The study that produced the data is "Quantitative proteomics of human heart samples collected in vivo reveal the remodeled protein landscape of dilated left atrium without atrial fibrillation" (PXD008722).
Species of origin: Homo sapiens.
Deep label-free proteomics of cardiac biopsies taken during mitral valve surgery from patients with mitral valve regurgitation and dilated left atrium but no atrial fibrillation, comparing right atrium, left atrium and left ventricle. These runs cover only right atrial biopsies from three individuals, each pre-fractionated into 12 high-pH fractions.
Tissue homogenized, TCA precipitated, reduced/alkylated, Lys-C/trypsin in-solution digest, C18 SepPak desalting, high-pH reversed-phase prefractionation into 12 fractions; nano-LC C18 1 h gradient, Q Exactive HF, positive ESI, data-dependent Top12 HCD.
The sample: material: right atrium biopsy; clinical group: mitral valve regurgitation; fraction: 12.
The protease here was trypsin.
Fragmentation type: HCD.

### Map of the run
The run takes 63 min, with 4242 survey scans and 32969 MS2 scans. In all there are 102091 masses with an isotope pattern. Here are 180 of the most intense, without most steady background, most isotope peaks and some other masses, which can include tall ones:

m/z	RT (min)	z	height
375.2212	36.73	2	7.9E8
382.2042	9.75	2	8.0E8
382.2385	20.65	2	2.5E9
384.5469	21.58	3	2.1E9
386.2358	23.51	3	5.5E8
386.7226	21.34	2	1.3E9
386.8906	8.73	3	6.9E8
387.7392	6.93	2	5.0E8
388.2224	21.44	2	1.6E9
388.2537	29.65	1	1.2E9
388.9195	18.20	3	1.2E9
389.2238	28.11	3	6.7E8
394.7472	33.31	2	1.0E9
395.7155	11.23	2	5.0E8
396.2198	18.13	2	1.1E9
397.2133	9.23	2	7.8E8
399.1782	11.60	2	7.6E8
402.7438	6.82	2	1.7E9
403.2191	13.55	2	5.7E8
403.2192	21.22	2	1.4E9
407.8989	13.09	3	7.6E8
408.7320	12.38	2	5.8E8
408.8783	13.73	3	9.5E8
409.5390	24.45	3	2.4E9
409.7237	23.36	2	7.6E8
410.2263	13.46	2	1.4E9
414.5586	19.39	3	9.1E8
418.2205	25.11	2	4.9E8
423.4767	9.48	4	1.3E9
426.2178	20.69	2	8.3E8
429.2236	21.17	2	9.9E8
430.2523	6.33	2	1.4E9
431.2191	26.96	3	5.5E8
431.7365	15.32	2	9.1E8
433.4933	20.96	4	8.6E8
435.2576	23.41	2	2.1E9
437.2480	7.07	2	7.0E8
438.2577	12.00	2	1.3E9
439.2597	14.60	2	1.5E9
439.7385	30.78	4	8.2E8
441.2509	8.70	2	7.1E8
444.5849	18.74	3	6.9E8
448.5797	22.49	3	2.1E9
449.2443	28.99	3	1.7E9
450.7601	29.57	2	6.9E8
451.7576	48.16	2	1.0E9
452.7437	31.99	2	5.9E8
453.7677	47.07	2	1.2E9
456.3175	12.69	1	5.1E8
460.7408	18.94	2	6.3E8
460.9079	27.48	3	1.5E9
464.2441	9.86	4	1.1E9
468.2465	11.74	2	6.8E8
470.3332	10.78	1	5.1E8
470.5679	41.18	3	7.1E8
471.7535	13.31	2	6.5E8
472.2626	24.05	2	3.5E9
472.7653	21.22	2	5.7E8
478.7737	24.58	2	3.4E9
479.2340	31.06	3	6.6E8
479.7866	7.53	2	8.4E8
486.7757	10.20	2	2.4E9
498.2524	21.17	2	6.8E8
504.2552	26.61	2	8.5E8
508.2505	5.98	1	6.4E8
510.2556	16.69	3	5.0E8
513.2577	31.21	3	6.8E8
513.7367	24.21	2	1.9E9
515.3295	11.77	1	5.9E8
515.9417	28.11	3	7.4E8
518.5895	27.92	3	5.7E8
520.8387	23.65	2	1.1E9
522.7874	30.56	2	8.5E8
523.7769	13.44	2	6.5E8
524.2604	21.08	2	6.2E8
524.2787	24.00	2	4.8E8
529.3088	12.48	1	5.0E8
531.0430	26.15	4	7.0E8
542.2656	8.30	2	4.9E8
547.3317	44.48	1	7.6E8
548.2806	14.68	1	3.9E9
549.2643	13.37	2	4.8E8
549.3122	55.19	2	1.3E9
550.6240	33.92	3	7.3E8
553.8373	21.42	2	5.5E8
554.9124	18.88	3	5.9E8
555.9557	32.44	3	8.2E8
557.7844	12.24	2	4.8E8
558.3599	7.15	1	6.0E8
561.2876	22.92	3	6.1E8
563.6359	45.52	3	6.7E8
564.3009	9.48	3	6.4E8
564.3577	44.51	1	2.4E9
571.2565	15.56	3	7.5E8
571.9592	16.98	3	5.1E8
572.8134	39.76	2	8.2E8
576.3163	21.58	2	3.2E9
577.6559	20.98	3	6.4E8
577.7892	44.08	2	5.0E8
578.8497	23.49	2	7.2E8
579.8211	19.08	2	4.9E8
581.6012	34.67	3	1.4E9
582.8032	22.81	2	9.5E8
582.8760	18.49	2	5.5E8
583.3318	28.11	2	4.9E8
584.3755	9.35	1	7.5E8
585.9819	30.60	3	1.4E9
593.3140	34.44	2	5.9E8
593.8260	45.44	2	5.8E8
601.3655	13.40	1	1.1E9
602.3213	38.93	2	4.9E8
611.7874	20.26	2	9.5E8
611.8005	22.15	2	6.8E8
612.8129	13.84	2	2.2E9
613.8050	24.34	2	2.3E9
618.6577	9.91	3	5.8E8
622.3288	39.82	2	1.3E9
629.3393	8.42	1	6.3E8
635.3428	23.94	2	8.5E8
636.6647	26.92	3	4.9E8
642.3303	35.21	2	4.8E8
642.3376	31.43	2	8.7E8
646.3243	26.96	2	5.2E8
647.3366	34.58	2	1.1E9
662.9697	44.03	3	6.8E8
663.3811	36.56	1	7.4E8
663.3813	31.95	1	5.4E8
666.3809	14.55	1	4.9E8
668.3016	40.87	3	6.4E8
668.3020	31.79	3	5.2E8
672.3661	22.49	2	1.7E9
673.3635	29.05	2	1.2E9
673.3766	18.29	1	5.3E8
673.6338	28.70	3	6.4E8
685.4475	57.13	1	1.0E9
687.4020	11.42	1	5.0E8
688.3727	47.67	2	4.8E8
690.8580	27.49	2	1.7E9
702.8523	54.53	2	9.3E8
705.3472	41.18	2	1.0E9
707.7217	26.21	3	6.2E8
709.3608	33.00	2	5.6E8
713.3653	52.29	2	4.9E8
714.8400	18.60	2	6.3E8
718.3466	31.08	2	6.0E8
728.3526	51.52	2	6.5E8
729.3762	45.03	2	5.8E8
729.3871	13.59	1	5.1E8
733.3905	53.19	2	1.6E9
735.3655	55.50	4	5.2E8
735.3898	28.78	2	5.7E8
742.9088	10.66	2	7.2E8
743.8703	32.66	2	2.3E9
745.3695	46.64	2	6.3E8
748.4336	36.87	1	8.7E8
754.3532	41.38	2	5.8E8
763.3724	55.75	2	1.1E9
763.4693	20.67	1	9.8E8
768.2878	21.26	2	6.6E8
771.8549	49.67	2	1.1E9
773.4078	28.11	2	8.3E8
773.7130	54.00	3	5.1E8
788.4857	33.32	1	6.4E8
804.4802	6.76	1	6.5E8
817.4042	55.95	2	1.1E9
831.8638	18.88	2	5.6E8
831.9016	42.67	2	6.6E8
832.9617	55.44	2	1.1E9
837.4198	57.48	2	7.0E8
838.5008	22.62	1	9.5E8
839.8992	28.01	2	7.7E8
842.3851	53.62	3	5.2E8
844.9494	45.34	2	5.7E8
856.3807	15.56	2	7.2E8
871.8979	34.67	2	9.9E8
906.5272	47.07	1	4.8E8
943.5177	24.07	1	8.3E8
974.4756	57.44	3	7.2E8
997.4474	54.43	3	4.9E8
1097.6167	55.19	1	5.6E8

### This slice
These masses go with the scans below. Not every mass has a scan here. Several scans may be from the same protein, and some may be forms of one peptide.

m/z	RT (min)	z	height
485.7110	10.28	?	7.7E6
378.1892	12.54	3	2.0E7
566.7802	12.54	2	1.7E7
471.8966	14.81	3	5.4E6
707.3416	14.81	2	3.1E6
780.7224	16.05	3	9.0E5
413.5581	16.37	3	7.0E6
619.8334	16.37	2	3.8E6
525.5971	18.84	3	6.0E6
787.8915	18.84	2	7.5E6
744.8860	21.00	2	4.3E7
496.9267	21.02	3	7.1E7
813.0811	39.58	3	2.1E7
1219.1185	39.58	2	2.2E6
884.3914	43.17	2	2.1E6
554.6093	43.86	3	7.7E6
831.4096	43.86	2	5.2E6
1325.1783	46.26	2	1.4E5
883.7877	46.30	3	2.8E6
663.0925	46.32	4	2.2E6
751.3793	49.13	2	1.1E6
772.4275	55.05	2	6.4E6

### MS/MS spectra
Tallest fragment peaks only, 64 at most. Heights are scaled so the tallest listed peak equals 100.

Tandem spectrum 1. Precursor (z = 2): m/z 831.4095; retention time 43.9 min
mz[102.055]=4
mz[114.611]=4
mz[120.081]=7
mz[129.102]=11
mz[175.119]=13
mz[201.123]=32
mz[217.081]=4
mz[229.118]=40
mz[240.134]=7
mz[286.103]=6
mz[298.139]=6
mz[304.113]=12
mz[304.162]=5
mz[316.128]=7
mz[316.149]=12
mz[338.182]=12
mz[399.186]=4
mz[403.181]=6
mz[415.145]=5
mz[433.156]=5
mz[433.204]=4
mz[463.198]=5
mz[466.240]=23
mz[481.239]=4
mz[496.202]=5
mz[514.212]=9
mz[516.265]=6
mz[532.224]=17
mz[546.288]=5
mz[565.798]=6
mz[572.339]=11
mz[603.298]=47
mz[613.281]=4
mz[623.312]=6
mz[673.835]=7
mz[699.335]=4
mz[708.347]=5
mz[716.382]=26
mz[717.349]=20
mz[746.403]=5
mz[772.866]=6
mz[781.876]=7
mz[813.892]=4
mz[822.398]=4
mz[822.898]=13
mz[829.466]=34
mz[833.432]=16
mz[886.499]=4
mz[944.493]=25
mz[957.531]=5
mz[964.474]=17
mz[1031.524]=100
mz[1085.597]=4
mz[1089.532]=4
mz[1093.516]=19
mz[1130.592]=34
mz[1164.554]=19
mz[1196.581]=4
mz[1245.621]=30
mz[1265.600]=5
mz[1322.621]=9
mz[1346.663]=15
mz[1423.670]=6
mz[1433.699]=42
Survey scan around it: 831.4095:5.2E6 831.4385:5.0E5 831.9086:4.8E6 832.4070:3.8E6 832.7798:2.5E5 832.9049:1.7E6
Assignment: VESTDVSDLLHQYR, high
Fragment ions: 102.055 (E immonium) | 175.119 (y1) | 201.123 (a2) | 217.081 (int. ES) | 229.118 (b2) | 286.103 (int. STD-H2O) | 298.139 (b3-H2O) | 304.113 (int. STD) | 316.149 (b3) | 338.182 (y2) | 399.186 (b4-H2O) | 403.181 (int. STDV) | 433.156 (int. ESTD) | 466.240 (y3) | 514.212 (b5-H2O) | 516.265 (y8²⁺) | 532.224 (b5) | 565.798 (y9²⁺) | 603.298 (y4) | 613.281 (b6-H2O) | 623.312 (y10²⁺) | 673.835 (y11²⁺) | 708.347 (y12-H2O²⁺) | 716.382 (y5) | 717.349 (y12²⁺) | 772.866 (y13-H2O²⁺) | 781.876 (y13²⁺) | 822.398 (precursor-H2O²⁺) | 822.898 (precursor-NH3²⁺) | 829.466 (y6) | 944.493 (y7) | 1031.524 (y8) | 1130.592 (y9) | 1196.581 (b11) | 1245.621 (y10) | 1346.663 (y11) | 1433.699 (y12)
Probably co-isolated: EWFLQAAKDPSAVAK (2+), giving 316.128 (b2) | 463.198 (b3) | 572.339 (y6) | 886.499 (y9) | 957.531 (y10) | 1085.597 (y11) | 1089.532 (b9)

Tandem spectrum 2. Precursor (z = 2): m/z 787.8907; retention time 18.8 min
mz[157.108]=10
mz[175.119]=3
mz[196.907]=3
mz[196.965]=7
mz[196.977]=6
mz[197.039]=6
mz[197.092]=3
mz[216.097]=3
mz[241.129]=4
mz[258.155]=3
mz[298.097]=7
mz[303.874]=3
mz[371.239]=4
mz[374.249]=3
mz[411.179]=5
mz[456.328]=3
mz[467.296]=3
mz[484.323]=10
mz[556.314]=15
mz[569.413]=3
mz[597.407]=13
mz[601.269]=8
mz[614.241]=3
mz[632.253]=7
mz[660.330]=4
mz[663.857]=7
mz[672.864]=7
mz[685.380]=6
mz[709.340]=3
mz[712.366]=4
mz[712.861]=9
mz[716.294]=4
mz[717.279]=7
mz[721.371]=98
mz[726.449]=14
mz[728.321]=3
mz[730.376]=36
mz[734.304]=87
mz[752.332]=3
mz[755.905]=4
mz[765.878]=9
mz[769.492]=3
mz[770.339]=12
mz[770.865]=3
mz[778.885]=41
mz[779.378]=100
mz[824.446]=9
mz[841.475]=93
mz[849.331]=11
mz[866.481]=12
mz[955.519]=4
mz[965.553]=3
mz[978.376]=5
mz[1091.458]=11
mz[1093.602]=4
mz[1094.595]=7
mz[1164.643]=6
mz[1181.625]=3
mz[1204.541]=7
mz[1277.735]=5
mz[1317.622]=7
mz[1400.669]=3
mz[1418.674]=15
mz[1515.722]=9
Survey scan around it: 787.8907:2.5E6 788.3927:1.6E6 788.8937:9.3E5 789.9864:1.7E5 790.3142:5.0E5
Assignment: RTIIIEDNRSQDD, high
Fragment ions: 216.097 (int. SQ) | 241.129 (b2-NH3) | 258.155 (b2) | 371.239 (b3) | 456.328 (a4) | 467.296 (b4-NH3) | 484.323 (b4) | 556.314 (b9²⁺) | 569.413 (a5) | 597.407 (b5) | 663.857 (b11²⁺) | 712.366 (b12-H2O²⁺) | 712.861 (b12-NH3²⁺) | 716.294 (y6-H2O) | 717.279 (y6-NH3) | 721.371 (b12²⁺) | 726.449 (b6) | 734.304 (y6) | 778.885 (precursor-H2O²⁺) | 779.378 (precursor-NH3²⁺) | 824.446 (b7-NH3) | 841.475 (b7) | 849.331 (y7) | 955.519 (b8) | 978.376 (y8) | 1091.458 (y9) | 1093.602 (b9-H2O) | 1094.595 (b9-NH3) | 1181.625 (b10-NH3) | 1204.541 (y10) | 1317.622 (y11) | 1400.669 (y12-H2O) | 1418.674 (y12)

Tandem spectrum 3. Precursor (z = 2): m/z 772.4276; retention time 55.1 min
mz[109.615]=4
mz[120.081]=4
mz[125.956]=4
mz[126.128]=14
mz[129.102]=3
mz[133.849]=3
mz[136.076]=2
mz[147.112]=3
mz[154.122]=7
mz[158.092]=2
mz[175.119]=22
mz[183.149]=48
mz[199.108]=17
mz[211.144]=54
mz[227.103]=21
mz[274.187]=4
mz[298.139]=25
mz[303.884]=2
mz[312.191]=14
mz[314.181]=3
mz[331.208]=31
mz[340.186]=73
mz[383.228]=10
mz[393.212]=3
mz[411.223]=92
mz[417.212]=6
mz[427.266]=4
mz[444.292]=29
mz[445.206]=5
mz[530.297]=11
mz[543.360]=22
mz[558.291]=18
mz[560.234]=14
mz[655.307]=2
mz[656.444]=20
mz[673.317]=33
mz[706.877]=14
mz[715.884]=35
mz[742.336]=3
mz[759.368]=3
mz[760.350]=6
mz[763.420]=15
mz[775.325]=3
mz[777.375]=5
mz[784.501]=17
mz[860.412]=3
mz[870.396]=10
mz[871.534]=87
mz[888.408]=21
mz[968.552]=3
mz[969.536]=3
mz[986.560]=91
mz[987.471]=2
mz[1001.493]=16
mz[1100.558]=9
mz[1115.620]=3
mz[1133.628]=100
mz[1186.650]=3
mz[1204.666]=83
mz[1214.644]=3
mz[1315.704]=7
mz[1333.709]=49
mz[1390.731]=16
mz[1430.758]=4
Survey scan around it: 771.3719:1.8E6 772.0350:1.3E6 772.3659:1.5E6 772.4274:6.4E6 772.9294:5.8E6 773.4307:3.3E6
Assignment: GDPVN(deam)YIQLVLVGR, low or GDPVN(deam)YILQVLVGR, very low
Fragment ions (first sequence): 136.076 (Y immonium) | 158.092 (y1-NH3) | 175.119 (y1) | 314.181 (y3-NH3) | 331.208 (y3) | 427.266 (y4-NH3) | 444.292 (y4) | 543.360 (y5) | 656.444 (y6) | 742.336 (b7-H2O) | 760.350 (b7) | 763.420 (precursor-H2O²⁺) | 784.501 (y7) | 860.412 (a8) | 870.396 (b8-H2O) | 888.408 (b8) | 1001.493 (b9) | 1100.558 (b10)

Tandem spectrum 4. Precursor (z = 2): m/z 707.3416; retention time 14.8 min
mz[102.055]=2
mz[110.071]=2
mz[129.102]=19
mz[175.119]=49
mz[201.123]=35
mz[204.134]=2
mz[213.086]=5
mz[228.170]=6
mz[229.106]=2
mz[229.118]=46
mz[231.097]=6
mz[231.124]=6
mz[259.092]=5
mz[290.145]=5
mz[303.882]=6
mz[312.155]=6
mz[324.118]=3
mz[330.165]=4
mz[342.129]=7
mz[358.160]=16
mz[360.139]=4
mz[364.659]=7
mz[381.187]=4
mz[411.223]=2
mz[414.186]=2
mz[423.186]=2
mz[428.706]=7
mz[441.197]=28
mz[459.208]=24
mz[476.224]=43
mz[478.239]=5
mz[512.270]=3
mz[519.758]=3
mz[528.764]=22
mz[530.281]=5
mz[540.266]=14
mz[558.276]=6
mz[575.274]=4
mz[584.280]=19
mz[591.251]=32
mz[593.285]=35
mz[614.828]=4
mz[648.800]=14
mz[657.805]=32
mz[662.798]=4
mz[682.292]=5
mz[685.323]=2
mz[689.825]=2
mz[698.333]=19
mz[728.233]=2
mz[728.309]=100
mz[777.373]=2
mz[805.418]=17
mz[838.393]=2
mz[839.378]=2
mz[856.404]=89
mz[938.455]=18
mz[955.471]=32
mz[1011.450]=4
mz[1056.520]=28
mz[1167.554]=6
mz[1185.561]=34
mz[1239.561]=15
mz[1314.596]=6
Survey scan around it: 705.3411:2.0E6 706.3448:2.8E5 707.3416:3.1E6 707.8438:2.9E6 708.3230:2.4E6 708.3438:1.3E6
Assignment: VEETVKHDWDR, high
Fragment ions: 102.055 (E immonium) | 110.071 (H immonium) | 175.119 (y1) | 201.123 (a2) | 213.086 (int. ET-H2O) | 228.170 (int. VK) | 229.118 (b2) | 231.097 (int. ET) | 259.092 (int. EE) | 290.145 (y2) | 330.165 (a3) | 342.129 (int. EET-H2O) | 358.160 (b3) | 360.139 (int. EET) | 364.659 (y5²⁺) | 381.187 (int. KHD) | 428.706 (y6²⁺) | 441.197 (b4-H2O) | 459.208 (b4) | 476.224 (y3) | 478.239 (y7²⁺) | 519.758 (y8-H2O²⁺) | 528.764 (y8²⁺) | 530.281 (a5) | 540.266 (b5-H2O) | 558.276 (b5) | 584.280 (y9-H2O²⁺) | 591.251 (y4) | 593.285 (y9²⁺) | 648.800 (y10-H2O²⁺) | 657.805 (y10²⁺) | 698.333 (precursor-H2O²⁺) | 728.309 (y5) | 805.418 (b7-H2O) | 838.393 (y6-H2O) | 839.378 (y6-NH3) | 856.404 (y6) | 938.455 (b8) | 955.471 (y7) | 1056.520 (y8) | 1167.554 (y9-H2O) | 1185.561 (y9) | 1239.561 (b10) | 1314.596 (y10)

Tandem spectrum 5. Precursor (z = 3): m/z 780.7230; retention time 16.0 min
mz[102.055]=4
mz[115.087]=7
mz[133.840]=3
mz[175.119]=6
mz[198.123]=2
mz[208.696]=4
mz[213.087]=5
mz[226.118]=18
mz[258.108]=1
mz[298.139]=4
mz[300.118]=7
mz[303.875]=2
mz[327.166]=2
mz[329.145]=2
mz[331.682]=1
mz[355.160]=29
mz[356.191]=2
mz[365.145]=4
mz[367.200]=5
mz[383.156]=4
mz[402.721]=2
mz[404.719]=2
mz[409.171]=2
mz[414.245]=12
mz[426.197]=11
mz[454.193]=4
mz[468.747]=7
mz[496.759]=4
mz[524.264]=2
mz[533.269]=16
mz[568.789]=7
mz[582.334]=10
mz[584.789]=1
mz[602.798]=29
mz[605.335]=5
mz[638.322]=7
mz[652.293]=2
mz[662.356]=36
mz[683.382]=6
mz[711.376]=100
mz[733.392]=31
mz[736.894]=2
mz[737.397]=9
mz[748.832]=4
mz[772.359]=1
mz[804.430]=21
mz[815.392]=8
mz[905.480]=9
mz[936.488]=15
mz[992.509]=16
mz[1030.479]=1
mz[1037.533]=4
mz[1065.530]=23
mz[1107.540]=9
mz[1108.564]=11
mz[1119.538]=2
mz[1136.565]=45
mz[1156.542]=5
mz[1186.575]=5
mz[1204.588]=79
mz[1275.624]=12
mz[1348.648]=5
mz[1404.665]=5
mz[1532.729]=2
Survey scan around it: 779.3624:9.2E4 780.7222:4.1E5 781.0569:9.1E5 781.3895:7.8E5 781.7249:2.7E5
Assignment: SRVAPAEPQEAPDSTAAGGSASKR, high
Fragment ions: 102.055 (E immonium) | 175.119 (y1) | 198.123 (int. PQ-CO) | 213.087 (int. PD) | 226.118 (int. PQ) | 258.108 (int. QE) | 298.139 (int. PAE) | 300.118 (int. PDS) | 329.145 (int. QEA) | 331.682 (y7²⁺) | 355.160 (int. EPQ) | 356.191 (b7²⁺) | 367.200 (y8²⁺) | 402.721 (y9²⁺) | 404.719 (b8²⁺) | 414.245 (b4) | 426.197 (int. AEPQ) | 468.747 (b9²⁺) | 496.759 (y11²⁺) | 524.264 (b10-H2O²⁺) | 533.269 (b10²⁺) | 568.789 (b11²⁺) | 582.334 (b6) | 602.798 (y13²⁺) | 605.335 (y6) | 638.322 (y14²⁺) | 652.293 (int. PAEPQE) | 662.356 (y7) | 683.382 (a7) | 711.376 (b7) | 733.392 (y8) | 804.430 (y9) | 815.392 (y17²⁺) | 905.480 (y10) | 936.488 (b9) | 992.509 (y11) | 1037.533 (a10) | 1065.530 (b10) | 1107.540 (y12) | 1119.538 (b11-NH3) | 1136.565 (b11) | 1186.575 (y13-H2O) | 1204.588 (y13) | 1275.624 (y14) | 1348.648 (b13) | 1404.665 (y15) | 1532.729 (y16)

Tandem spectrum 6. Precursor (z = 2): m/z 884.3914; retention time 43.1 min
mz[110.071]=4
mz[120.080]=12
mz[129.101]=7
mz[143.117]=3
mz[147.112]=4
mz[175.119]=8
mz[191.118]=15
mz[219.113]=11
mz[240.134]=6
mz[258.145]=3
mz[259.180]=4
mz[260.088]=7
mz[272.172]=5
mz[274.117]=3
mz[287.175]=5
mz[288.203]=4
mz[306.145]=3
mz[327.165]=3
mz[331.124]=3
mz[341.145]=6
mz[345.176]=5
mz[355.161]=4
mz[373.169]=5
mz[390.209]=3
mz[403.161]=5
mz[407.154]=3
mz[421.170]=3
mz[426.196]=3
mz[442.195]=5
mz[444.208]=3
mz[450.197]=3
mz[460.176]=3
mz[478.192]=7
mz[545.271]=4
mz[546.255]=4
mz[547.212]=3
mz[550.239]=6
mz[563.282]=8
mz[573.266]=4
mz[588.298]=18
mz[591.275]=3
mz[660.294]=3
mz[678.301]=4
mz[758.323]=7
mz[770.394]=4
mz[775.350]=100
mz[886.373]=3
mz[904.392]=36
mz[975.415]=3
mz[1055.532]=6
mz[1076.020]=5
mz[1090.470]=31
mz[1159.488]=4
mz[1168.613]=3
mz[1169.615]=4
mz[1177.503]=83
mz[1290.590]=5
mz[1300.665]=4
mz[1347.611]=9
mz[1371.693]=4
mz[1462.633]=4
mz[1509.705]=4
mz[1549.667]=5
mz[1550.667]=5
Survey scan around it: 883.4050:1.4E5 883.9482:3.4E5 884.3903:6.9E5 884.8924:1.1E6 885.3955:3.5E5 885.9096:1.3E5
Assignment: AFSDGISWEPQC(cam)NTR, high
Fragment ions: 120.080 (F immonium) | 175.119 (y1) | 191.118 (a2) | 219.113 (b2) | 240.134 (int. GIS-H2O) | 258.145 (int. GIS) | 260.088 (int. SDG) | 274.117 (int. SW) | 306.145 (b3) | 355.161 (int. EPQ) | 373.169 (int. SDGI) | 390.209 (y3) | 403.161 (b4-H2O) | 407.154 (int. FSDG) | 421.170 (b4) | 450.197 (a5) | 478.192 (b5) | 550.239 (y4) | 563.282 (a6) | 573.266 (b6-H2O) | 591.275 (b6) | 660.294 (b7-H2O) | 758.323 (y6-NH3) | 775.350 (y6) | 886.373 (y7-H2O) | 904.392 (y7) | 975.415 (b9-H2O) | 1159.488 (y9-H2O) | 1177.503 (y9) | 1290.590 (y10) | 1347.611 (y11) | 1462.633 (y12) | 1549.667 (y13) | 1550.667 (y13 isotope)

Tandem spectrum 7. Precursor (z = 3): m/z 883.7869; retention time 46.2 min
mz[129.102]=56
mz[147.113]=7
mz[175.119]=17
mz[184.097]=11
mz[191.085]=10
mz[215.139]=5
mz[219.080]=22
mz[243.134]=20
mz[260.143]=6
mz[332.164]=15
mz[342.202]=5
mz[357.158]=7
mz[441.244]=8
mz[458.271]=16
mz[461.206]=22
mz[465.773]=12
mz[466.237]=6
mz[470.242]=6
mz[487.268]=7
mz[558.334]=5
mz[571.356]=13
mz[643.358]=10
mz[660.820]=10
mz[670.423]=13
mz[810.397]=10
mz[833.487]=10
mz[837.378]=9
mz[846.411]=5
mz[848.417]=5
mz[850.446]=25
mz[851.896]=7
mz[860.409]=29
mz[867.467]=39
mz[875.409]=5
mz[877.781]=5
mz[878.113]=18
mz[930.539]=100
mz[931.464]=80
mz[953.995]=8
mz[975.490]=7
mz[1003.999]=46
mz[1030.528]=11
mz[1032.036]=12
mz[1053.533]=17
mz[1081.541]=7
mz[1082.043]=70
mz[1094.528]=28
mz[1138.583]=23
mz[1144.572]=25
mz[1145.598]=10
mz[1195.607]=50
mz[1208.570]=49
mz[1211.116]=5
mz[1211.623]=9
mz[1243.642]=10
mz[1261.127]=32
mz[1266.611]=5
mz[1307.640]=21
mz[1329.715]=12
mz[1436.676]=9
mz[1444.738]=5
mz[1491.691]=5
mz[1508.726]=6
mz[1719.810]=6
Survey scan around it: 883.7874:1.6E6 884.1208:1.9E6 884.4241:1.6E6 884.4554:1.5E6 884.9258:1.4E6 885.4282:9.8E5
Assignment: KMNLGVGAYRDDNGK(succ)PYVLPSVR, fairly high
Fragment ions: 175.119 (y1) | 260.143 (b2) | 357.158 (b3-NH3) | 441.244 (y4-NH3) | 458.271 (y4) | 465.773 (y8²⁺) | 470.242 (b4-NH3) | 487.268 (b4) | 571.356 (y5) | 643.358 (b6) | 660.820 (b12²⁺) | 670.423 (y6) | 833.487 (y7) | 851.896 (b15-NH3²⁺) | 860.409 (b15²⁺) | 877.781 (precursor-H2O³⁺) | 878.113 (precursor-NH3³⁺) | 930.539 (y8) | 931.464 (y15-NH3²⁺) | 975.490 (y16²⁺) | 1003.999 (y17²⁺) | 1053.533 (y18²⁺) | 1082.043 (y19²⁺) | 1138.583 (y20²⁺) | 1195.607 (y21²⁺) | 1261.127 (y22²⁺) | 1329.715 (y11) | 1444.738 (y12) | 1491.691 (b14) | 1719.810 (b15)

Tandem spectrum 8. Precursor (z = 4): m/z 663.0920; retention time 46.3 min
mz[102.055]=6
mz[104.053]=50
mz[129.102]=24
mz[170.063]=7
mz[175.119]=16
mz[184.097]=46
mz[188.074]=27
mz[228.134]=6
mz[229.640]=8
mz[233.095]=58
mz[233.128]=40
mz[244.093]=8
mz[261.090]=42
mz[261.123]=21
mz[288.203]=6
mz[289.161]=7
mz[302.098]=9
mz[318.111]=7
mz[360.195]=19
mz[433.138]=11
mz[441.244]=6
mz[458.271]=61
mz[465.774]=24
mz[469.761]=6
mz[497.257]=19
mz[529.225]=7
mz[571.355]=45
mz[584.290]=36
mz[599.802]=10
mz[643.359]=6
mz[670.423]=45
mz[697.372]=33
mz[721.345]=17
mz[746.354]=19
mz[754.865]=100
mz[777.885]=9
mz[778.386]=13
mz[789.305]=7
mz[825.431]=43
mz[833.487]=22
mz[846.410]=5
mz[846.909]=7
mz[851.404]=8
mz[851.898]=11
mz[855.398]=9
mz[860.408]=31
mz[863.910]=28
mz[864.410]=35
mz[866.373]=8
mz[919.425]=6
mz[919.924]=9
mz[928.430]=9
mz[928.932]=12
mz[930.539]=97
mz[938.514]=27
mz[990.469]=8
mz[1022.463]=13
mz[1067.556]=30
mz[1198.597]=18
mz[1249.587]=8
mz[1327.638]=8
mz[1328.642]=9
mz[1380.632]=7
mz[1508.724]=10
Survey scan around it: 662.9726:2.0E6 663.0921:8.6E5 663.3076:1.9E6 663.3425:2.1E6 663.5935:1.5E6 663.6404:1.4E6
Assignment: KMNLGVGAYRDDNGK(succ)PYVLPSVR, low
Fragment ions: 104.053 (M immonium) | 175.119 (y1) | 228.134 (int. VGA) | 229.640 (y4²⁺) | 441.244 (y4-NH3) | 458.271 (y4) | 465.774 (y8²⁺) | 571.355 (y5) | 643.359 (b6) | 670.423 (y6) | 746.354 (b14²⁺) | 833.487 (y7) | 851.404 (b15-H2O²⁺) | 851.898 (b15-NH3²⁺) | 860.408 (b15²⁺) | 930.539 (y8) | 990.469 (b17²⁺)

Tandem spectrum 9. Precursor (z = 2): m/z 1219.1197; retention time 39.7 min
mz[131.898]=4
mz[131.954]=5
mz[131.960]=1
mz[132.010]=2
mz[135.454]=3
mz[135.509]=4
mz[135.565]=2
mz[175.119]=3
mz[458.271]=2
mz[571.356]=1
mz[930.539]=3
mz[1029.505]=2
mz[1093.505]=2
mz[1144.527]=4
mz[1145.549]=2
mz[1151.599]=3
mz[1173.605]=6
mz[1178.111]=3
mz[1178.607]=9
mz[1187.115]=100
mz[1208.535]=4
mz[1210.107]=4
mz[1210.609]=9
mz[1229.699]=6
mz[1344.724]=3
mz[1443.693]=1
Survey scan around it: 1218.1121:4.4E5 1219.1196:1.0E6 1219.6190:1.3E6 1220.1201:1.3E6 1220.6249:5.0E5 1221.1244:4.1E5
Compared with scan 7, this peptide measures about 212.11 Da lighter. Recurring here: scan 7's y1, y4, y5 and y8.
Assignment: M(ox)NLGVGAYRDDNGKPYVLPSVR, fairly high
Fragment ions: 175.119 (y1) | 458.271 (y4) | 571.356 (y5) | 930.539 (y8) | 1029.505 (b10-CH4SO) | 1093.505 (b10) | 1187.115 (precursor-CH4SO²⁺) | 1208.535 (b11) | 1210.107 (precursor-H2O²⁺) | 1210.609 (precursor-NH3²⁺) | 1229.699 (y11) | 1344.724 (y12) | 1443.693 (b14-CH4SO)

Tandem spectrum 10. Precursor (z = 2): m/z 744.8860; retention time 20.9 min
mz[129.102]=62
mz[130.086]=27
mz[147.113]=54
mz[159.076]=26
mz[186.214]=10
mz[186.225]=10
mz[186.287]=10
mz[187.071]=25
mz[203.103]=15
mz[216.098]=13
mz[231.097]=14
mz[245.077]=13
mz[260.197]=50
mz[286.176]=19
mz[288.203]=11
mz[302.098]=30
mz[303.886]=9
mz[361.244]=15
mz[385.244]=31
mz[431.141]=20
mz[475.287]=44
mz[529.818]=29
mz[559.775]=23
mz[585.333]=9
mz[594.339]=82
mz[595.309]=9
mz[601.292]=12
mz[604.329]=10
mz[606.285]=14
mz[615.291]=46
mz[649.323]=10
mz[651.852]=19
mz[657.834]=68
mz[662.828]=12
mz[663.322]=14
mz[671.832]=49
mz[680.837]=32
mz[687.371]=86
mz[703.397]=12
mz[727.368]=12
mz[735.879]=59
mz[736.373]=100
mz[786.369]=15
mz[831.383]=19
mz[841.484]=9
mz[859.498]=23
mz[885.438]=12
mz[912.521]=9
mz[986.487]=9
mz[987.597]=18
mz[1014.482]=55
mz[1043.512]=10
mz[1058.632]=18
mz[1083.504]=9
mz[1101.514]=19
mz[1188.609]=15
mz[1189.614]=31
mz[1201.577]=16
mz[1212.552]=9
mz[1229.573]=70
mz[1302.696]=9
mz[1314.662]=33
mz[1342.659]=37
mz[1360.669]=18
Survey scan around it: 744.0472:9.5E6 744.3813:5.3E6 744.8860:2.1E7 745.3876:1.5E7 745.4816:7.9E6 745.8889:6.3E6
Assignment: DADEAKRVESQLK, high
Fragment ions: 129.102 (y1-H2O) | 130.086 (y1-NH3) | 147.113 (y1) | 159.076 (a2) | 187.071 (b2) | 216.098 (int. SQ) | 245.077 (int. DE) | 260.197 (y2) | 302.098 (b3) | 431.141 (b4) | 475.287 (y4) | 529.818 (y9²⁺) | 585.333 (y10-H2O²⁺) | 594.339 (y10²⁺) | 604.329 (y5) | 606.285 (b11-H2O²⁺) | 615.291 (b11²⁺) | 651.852 (y11²⁺) | 662.828 (b12-H2O²⁺) | 663.322 (b12-NH3²⁺) | 671.832 (b12²⁺) | 687.371 (y12²⁺) | 703.397 (y6) | 735.879 (precursor-H2O²⁺) | 736.373 (precursor-NH3²⁺) | 786.369 (b7) | 841.484 (y7-H2O) | 859.498 (y7) | 885.438 (b8) | 986.487 (a9) | 987.597 (y8) | 1014.482 (b9) | 1058.632 (y9) | 1083.504 (b10-H2O) | 1101.514 (b10) | 1201.577 (a11) | 1212.552 (b11-NH3) | 1229.573 (b11) | 1302.696 (y11) | 1314.662 (a12) | 1342.659 (b12)

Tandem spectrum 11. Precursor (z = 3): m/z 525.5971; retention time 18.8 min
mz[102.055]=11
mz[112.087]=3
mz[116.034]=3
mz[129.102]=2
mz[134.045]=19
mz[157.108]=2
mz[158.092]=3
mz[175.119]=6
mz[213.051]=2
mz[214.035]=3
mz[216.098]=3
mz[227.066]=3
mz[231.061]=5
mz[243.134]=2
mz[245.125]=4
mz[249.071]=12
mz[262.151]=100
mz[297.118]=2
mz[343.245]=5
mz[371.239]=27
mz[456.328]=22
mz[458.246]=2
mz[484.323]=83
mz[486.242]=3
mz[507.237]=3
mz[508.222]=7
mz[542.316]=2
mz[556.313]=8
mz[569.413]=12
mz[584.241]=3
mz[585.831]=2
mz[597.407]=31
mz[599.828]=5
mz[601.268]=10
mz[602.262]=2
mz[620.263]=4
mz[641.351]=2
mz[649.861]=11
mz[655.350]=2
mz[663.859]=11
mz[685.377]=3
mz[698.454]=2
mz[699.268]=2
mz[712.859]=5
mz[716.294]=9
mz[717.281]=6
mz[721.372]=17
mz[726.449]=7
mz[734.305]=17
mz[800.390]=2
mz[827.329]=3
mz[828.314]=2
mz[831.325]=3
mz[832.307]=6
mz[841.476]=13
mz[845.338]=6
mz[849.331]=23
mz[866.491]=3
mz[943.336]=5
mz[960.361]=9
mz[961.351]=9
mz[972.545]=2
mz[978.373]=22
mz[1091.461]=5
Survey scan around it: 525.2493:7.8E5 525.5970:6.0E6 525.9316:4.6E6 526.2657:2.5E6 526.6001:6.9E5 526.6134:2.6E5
Same neutral mass as scan 2, at another charge and at about the same time. Shared peaks include scan 2's b7, b9²⁺, b11²⁺, b12²⁺, y6, y7, y8 and y9.
Assignment: RTIIIEDNRSQDD, high
Fragment ions: 102.055 (E immonium) | 112.087 (R-NH3 immonium) | 116.034 (y1-H2O) | 134.045 (y1) | 216.098 (int. SQ) | 231.061 (y2-H2O) | 243.134 (int. IE) | 249.071 (y2) | 343.245 (a3) | 371.239 (b3) | 456.328 (a4) | 484.323 (b4) | 486.242 (int. NRSQ) | 556.313 (b9²⁺) | 569.413 (a5) | 597.407 (b5) | 599.828 (b10²⁺) | 620.263 (y5) | 655.350 (b11-NH3²⁺) | 663.859 (b11²⁺) | 698.454 (a6) | 712.859 (b12-NH3²⁺) | 716.294 (y6-H2O) | 717.281 (y6-NH3) | 721.372 (b12²⁺) | 726.449 (b6) | 734.305 (y6) | 831.325 (y7-H2O) | 832.307 (y7-NH3) | 841.476 (b7) | 849.331 (y7) | 960.361 (y8-H2O) | 961.351 (y8-NH3) | 978.373 (y8) | 1091.461 (y9)

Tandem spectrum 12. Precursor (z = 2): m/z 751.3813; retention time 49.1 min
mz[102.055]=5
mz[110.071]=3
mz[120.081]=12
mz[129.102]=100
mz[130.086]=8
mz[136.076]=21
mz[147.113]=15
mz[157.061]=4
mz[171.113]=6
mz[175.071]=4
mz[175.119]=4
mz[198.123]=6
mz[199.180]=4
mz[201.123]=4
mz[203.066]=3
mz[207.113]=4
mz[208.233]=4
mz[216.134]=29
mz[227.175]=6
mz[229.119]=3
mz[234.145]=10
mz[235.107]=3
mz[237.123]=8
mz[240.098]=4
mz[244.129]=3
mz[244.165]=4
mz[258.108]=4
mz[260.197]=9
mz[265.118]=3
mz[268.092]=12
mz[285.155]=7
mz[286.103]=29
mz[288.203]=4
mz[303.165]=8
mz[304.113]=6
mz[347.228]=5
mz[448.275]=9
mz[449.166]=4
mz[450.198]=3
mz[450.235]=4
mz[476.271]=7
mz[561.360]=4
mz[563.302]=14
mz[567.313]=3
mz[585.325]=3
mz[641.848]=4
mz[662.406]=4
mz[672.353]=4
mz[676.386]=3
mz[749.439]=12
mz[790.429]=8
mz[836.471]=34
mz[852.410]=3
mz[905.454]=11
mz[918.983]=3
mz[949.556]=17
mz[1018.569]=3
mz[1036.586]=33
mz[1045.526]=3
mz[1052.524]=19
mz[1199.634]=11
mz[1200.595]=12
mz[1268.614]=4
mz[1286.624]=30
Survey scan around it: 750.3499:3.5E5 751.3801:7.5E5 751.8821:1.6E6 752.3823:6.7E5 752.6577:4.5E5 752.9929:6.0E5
Assignment: SKSFFDNISSELK, high
Fragment ions: 102.055 (E immonium) | 120.081 (F immonium) | 129.102 (y1-H2O) | 130.086 (y1-NH3) | 147.113 (y1) | 198.123 (b2-H2O) | 216.134 (b2) | 260.197 (y2) | 285.155 (b3-H2O) | 286.103 (int. SSE-H2O) | 303.165 (b3) | 304.113 (int. SSE) | 450.235 (b4) | 476.271 (y4) | 563.302 (y5) | 676.386 (y6) | 790.429 (y7) | 905.454 (y8) | 1052.524 (y9) | 1268.614 (y11-H2O) | 1286.624 (y11)

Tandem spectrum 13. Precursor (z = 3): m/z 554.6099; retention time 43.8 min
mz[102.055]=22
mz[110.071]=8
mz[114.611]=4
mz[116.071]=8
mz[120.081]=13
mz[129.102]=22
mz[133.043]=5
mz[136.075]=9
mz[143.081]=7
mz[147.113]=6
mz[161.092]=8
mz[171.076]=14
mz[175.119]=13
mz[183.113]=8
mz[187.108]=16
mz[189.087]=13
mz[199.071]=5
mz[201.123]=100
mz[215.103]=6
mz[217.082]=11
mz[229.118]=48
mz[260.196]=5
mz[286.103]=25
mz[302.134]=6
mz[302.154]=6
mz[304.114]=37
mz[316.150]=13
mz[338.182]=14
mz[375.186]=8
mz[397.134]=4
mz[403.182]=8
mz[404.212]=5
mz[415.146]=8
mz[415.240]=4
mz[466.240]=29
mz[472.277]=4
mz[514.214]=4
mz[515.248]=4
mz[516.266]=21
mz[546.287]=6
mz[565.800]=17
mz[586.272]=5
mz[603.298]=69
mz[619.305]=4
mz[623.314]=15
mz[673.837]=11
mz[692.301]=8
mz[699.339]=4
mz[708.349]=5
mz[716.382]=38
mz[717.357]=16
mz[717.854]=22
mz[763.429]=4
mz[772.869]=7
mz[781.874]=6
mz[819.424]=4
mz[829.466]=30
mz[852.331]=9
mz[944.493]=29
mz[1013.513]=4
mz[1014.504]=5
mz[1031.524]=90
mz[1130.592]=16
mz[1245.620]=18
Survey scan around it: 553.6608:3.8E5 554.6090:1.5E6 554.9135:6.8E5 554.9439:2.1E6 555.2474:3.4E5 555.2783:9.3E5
The same neutral mass as scan 1, in a different charge state and at about the same time. Shared peaks include scan 1's y8²⁺, y9, y9²⁺, y10, y10²⁺, y11²⁺, y12²⁺ and y13²⁺.
Assignment: VESTDVSDLLHQYR, high
Fragment ions: 102.055 (E immonium) | 110.071 (H immonium) | 136.075 (Y immonium) | 161.092 (int. ST-CO) | 171.076 (int. ST-H2O) | 175.119 (y1) | 187.108 (int. VS) | 189.087 (int. ST) | 199.071 (int. ES-H2O) | 201.123 (a2) | 215.103 (int. DV) | 217.082 (int. ES) | 229.118 (b2) | 286.103 (int. STD-H2O) | 302.134 (int. DVS) | 302.154 (y4²⁺) | 304.114 (int. STD) | 316.150 (b3) | 338.182 (y2) | 403.182 (int. STDV) | 415.240 (y6²⁺) | 466.240 (y3) | 514.214 (b5-H2O) | 516.266 (y8²⁺) | 565.800 (y9²⁺) | 586.272 (y4-NH3) | 603.298 (y4) | 623.314 (y10²⁺) | 673.837 (y11²⁺) | 708.349 (y12-H2O²⁺) | 716.382 (y5) | 717.357 (y12²⁺) | 717.854 (y12²⁺ isotope) | 772.869 (y13-H2O²⁺) | 781.874 (y13²⁺) | 829.466 (y6) | 944.493 (y7) | 1013.513 (y8-H2O) | 1014.504 (y8-NH3) | 1031.524 (y8) | 1130.592 (y9) | 1245.620 (y10)

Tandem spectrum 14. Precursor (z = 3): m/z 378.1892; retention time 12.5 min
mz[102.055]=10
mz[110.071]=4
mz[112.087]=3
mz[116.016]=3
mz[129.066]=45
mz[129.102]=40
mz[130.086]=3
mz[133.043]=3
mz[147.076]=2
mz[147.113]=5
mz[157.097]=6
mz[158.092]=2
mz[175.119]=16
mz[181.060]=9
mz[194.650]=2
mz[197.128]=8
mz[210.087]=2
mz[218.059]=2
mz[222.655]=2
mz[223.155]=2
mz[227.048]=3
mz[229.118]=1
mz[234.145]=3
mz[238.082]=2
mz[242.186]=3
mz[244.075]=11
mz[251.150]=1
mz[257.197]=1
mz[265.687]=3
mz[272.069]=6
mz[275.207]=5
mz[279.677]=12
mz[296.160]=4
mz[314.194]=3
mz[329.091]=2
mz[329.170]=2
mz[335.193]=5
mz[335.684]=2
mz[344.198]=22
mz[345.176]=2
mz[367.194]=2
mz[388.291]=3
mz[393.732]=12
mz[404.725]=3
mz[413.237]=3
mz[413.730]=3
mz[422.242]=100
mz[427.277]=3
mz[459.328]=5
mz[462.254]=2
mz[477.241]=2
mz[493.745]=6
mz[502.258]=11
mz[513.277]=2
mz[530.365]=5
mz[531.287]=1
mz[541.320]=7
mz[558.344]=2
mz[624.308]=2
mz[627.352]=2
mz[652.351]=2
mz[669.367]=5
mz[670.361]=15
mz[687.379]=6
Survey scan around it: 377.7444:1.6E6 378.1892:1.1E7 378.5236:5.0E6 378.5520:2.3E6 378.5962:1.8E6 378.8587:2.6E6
Assignment: EC(cam)GVENIRR, high
Fragment ions: 102.055 (a1) | 112.087 (R-NH3 immonium) | 129.102 (int. GV-CO) | 133.043 (C(cam) immonium) | 157.097 (int. GV) | 158.092 (y1-NH3) | 175.119 (y1) | 218.059 (int. C(cam)G) | 222.655 (y3²⁺) | 229.118 (int. VE) | 272.069 (b2-H2O) | 279.677 (y4²⁺) | 314.194 (y2-NH3) | 329.091 (b3-H2O) | 335.193 (y5-H2O²⁺) | 335.684 (y5-NH3²⁺) | 344.198 (y5²⁺) | 393.732 (y6²⁺) | 413.237 (y7-H2O²⁺) | 413.730 (y7-NH3²⁺) | 422.242 (y7²⁺) | 427.277 (y3-NH3) | 493.745 (y8-NH3²⁺) | 502.258 (y8²⁺) | 513.277 (int. ENIR) | 541.320 (y4-NH3) | 558.344 (y4) | 670.361 (y5-NH3)

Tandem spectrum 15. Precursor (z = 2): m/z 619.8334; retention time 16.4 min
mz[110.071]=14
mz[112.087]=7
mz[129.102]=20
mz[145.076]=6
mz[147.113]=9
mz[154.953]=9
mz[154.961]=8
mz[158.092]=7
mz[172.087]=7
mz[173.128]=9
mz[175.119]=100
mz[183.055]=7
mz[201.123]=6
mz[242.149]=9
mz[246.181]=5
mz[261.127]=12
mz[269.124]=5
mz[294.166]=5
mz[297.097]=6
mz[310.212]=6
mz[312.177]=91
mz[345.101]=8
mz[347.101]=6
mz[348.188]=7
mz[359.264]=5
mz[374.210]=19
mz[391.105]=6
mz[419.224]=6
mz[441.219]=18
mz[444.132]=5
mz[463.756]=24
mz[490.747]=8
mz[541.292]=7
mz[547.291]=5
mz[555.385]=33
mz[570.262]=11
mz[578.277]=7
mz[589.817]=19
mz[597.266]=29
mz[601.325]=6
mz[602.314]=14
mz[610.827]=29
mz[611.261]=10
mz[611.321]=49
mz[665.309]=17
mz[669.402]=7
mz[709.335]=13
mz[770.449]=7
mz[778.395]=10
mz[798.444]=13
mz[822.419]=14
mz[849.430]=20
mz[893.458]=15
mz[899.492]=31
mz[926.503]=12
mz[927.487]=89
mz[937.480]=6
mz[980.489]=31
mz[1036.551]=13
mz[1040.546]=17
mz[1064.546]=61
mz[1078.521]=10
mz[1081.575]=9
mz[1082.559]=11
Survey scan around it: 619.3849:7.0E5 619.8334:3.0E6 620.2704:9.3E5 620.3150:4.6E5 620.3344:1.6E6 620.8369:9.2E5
Assignment: GALSALREEHR, high
Fragment ions: 110.071 (H immonium) | 112.087 (R-NH3 immonium) | 158.092 (y1-NH3) | 173.128 (int. LS-CO) | 175.119 (y1) | 201.123 (int. LS) | 242.149 (b3) | 294.166 (y2-H2O) | 312.177 (y2) | 441.219 (y3) | 490.747 (y8-NH3²⁺) | 547.291 (y9-NH3²⁺) | 570.262 (y4) | 610.827 (precursor-H2O²⁺) | 611.321 (precursor-NH3²⁺) | 669.402 (b7) | 709.335 (y5-NH3) | 770.449 (a8) | 798.444 (b8) | 822.419 (y6-NH3) | 893.458 (y7-NH3) | 899.492 (a9) | 927.487 (b9) | 980.489 (y8-NH3) | 1036.551 (a10) | 1064.546 (b10)

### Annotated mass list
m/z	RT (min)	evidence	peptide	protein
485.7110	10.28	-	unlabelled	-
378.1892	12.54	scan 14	EC(cam)GVENIRR	FECH
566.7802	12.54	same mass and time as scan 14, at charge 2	EC(cam)GVENIRR	FECH
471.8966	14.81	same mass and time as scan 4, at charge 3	VEETVKHDWDR	TXNRD1
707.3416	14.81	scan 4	VEETVKHDWDR	TXNRD1
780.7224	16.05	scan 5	SRVAPAEPQEAPDSTAAGGSASKR	TKFC
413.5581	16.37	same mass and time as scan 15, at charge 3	GALSALREEHR	HGS
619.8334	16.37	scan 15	GALSALREEHR	HGS
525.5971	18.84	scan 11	RTIIIEDNRSQDD	TIMM21
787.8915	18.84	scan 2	RTIIIEDNRSQDD	TIMM21
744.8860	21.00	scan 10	DADEAKRVESQLK	GOT2
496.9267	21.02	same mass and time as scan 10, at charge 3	DADEAKRVESQLK	GOT2
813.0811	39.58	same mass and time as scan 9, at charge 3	M(ox)NLGVGAYRDDNGKPYVLPSVR	GOT2
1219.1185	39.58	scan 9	M(ox)NLGVGAYRDDNGKPYVLPSVR	GOT2
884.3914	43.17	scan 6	AFSDGISWEPQC(cam)NTR	BCO2
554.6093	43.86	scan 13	VESTDVSDLLHQYR	PSMB8
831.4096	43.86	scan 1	VESTDVSDLLHQYR	PSMB8
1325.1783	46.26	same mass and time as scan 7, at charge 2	KMNLGVGAYRDDNGK(succ)PYVLPSVR	GOT2
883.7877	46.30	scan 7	KMNLGVGAYRDDNGK(succ)PYVLPSVR	GOT2
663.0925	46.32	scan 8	KMNLGVGAYRDDNGK(succ)PYVLPSVR (only a guess)	GOT2, if the peptide is right
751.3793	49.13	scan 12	SKSFFDNISSELK	LSM14B
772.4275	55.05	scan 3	GDPVN(deam)YIQLVLVGR (uncertain)	-

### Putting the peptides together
- Scans 7, 9 and 10: 3 peptides of Aspartate aminotransferase, mitochondrial (GOT2, P00505). These scans cover residues 59-81 and 297-309 of its 430 residues. Scan 8 may belong here too.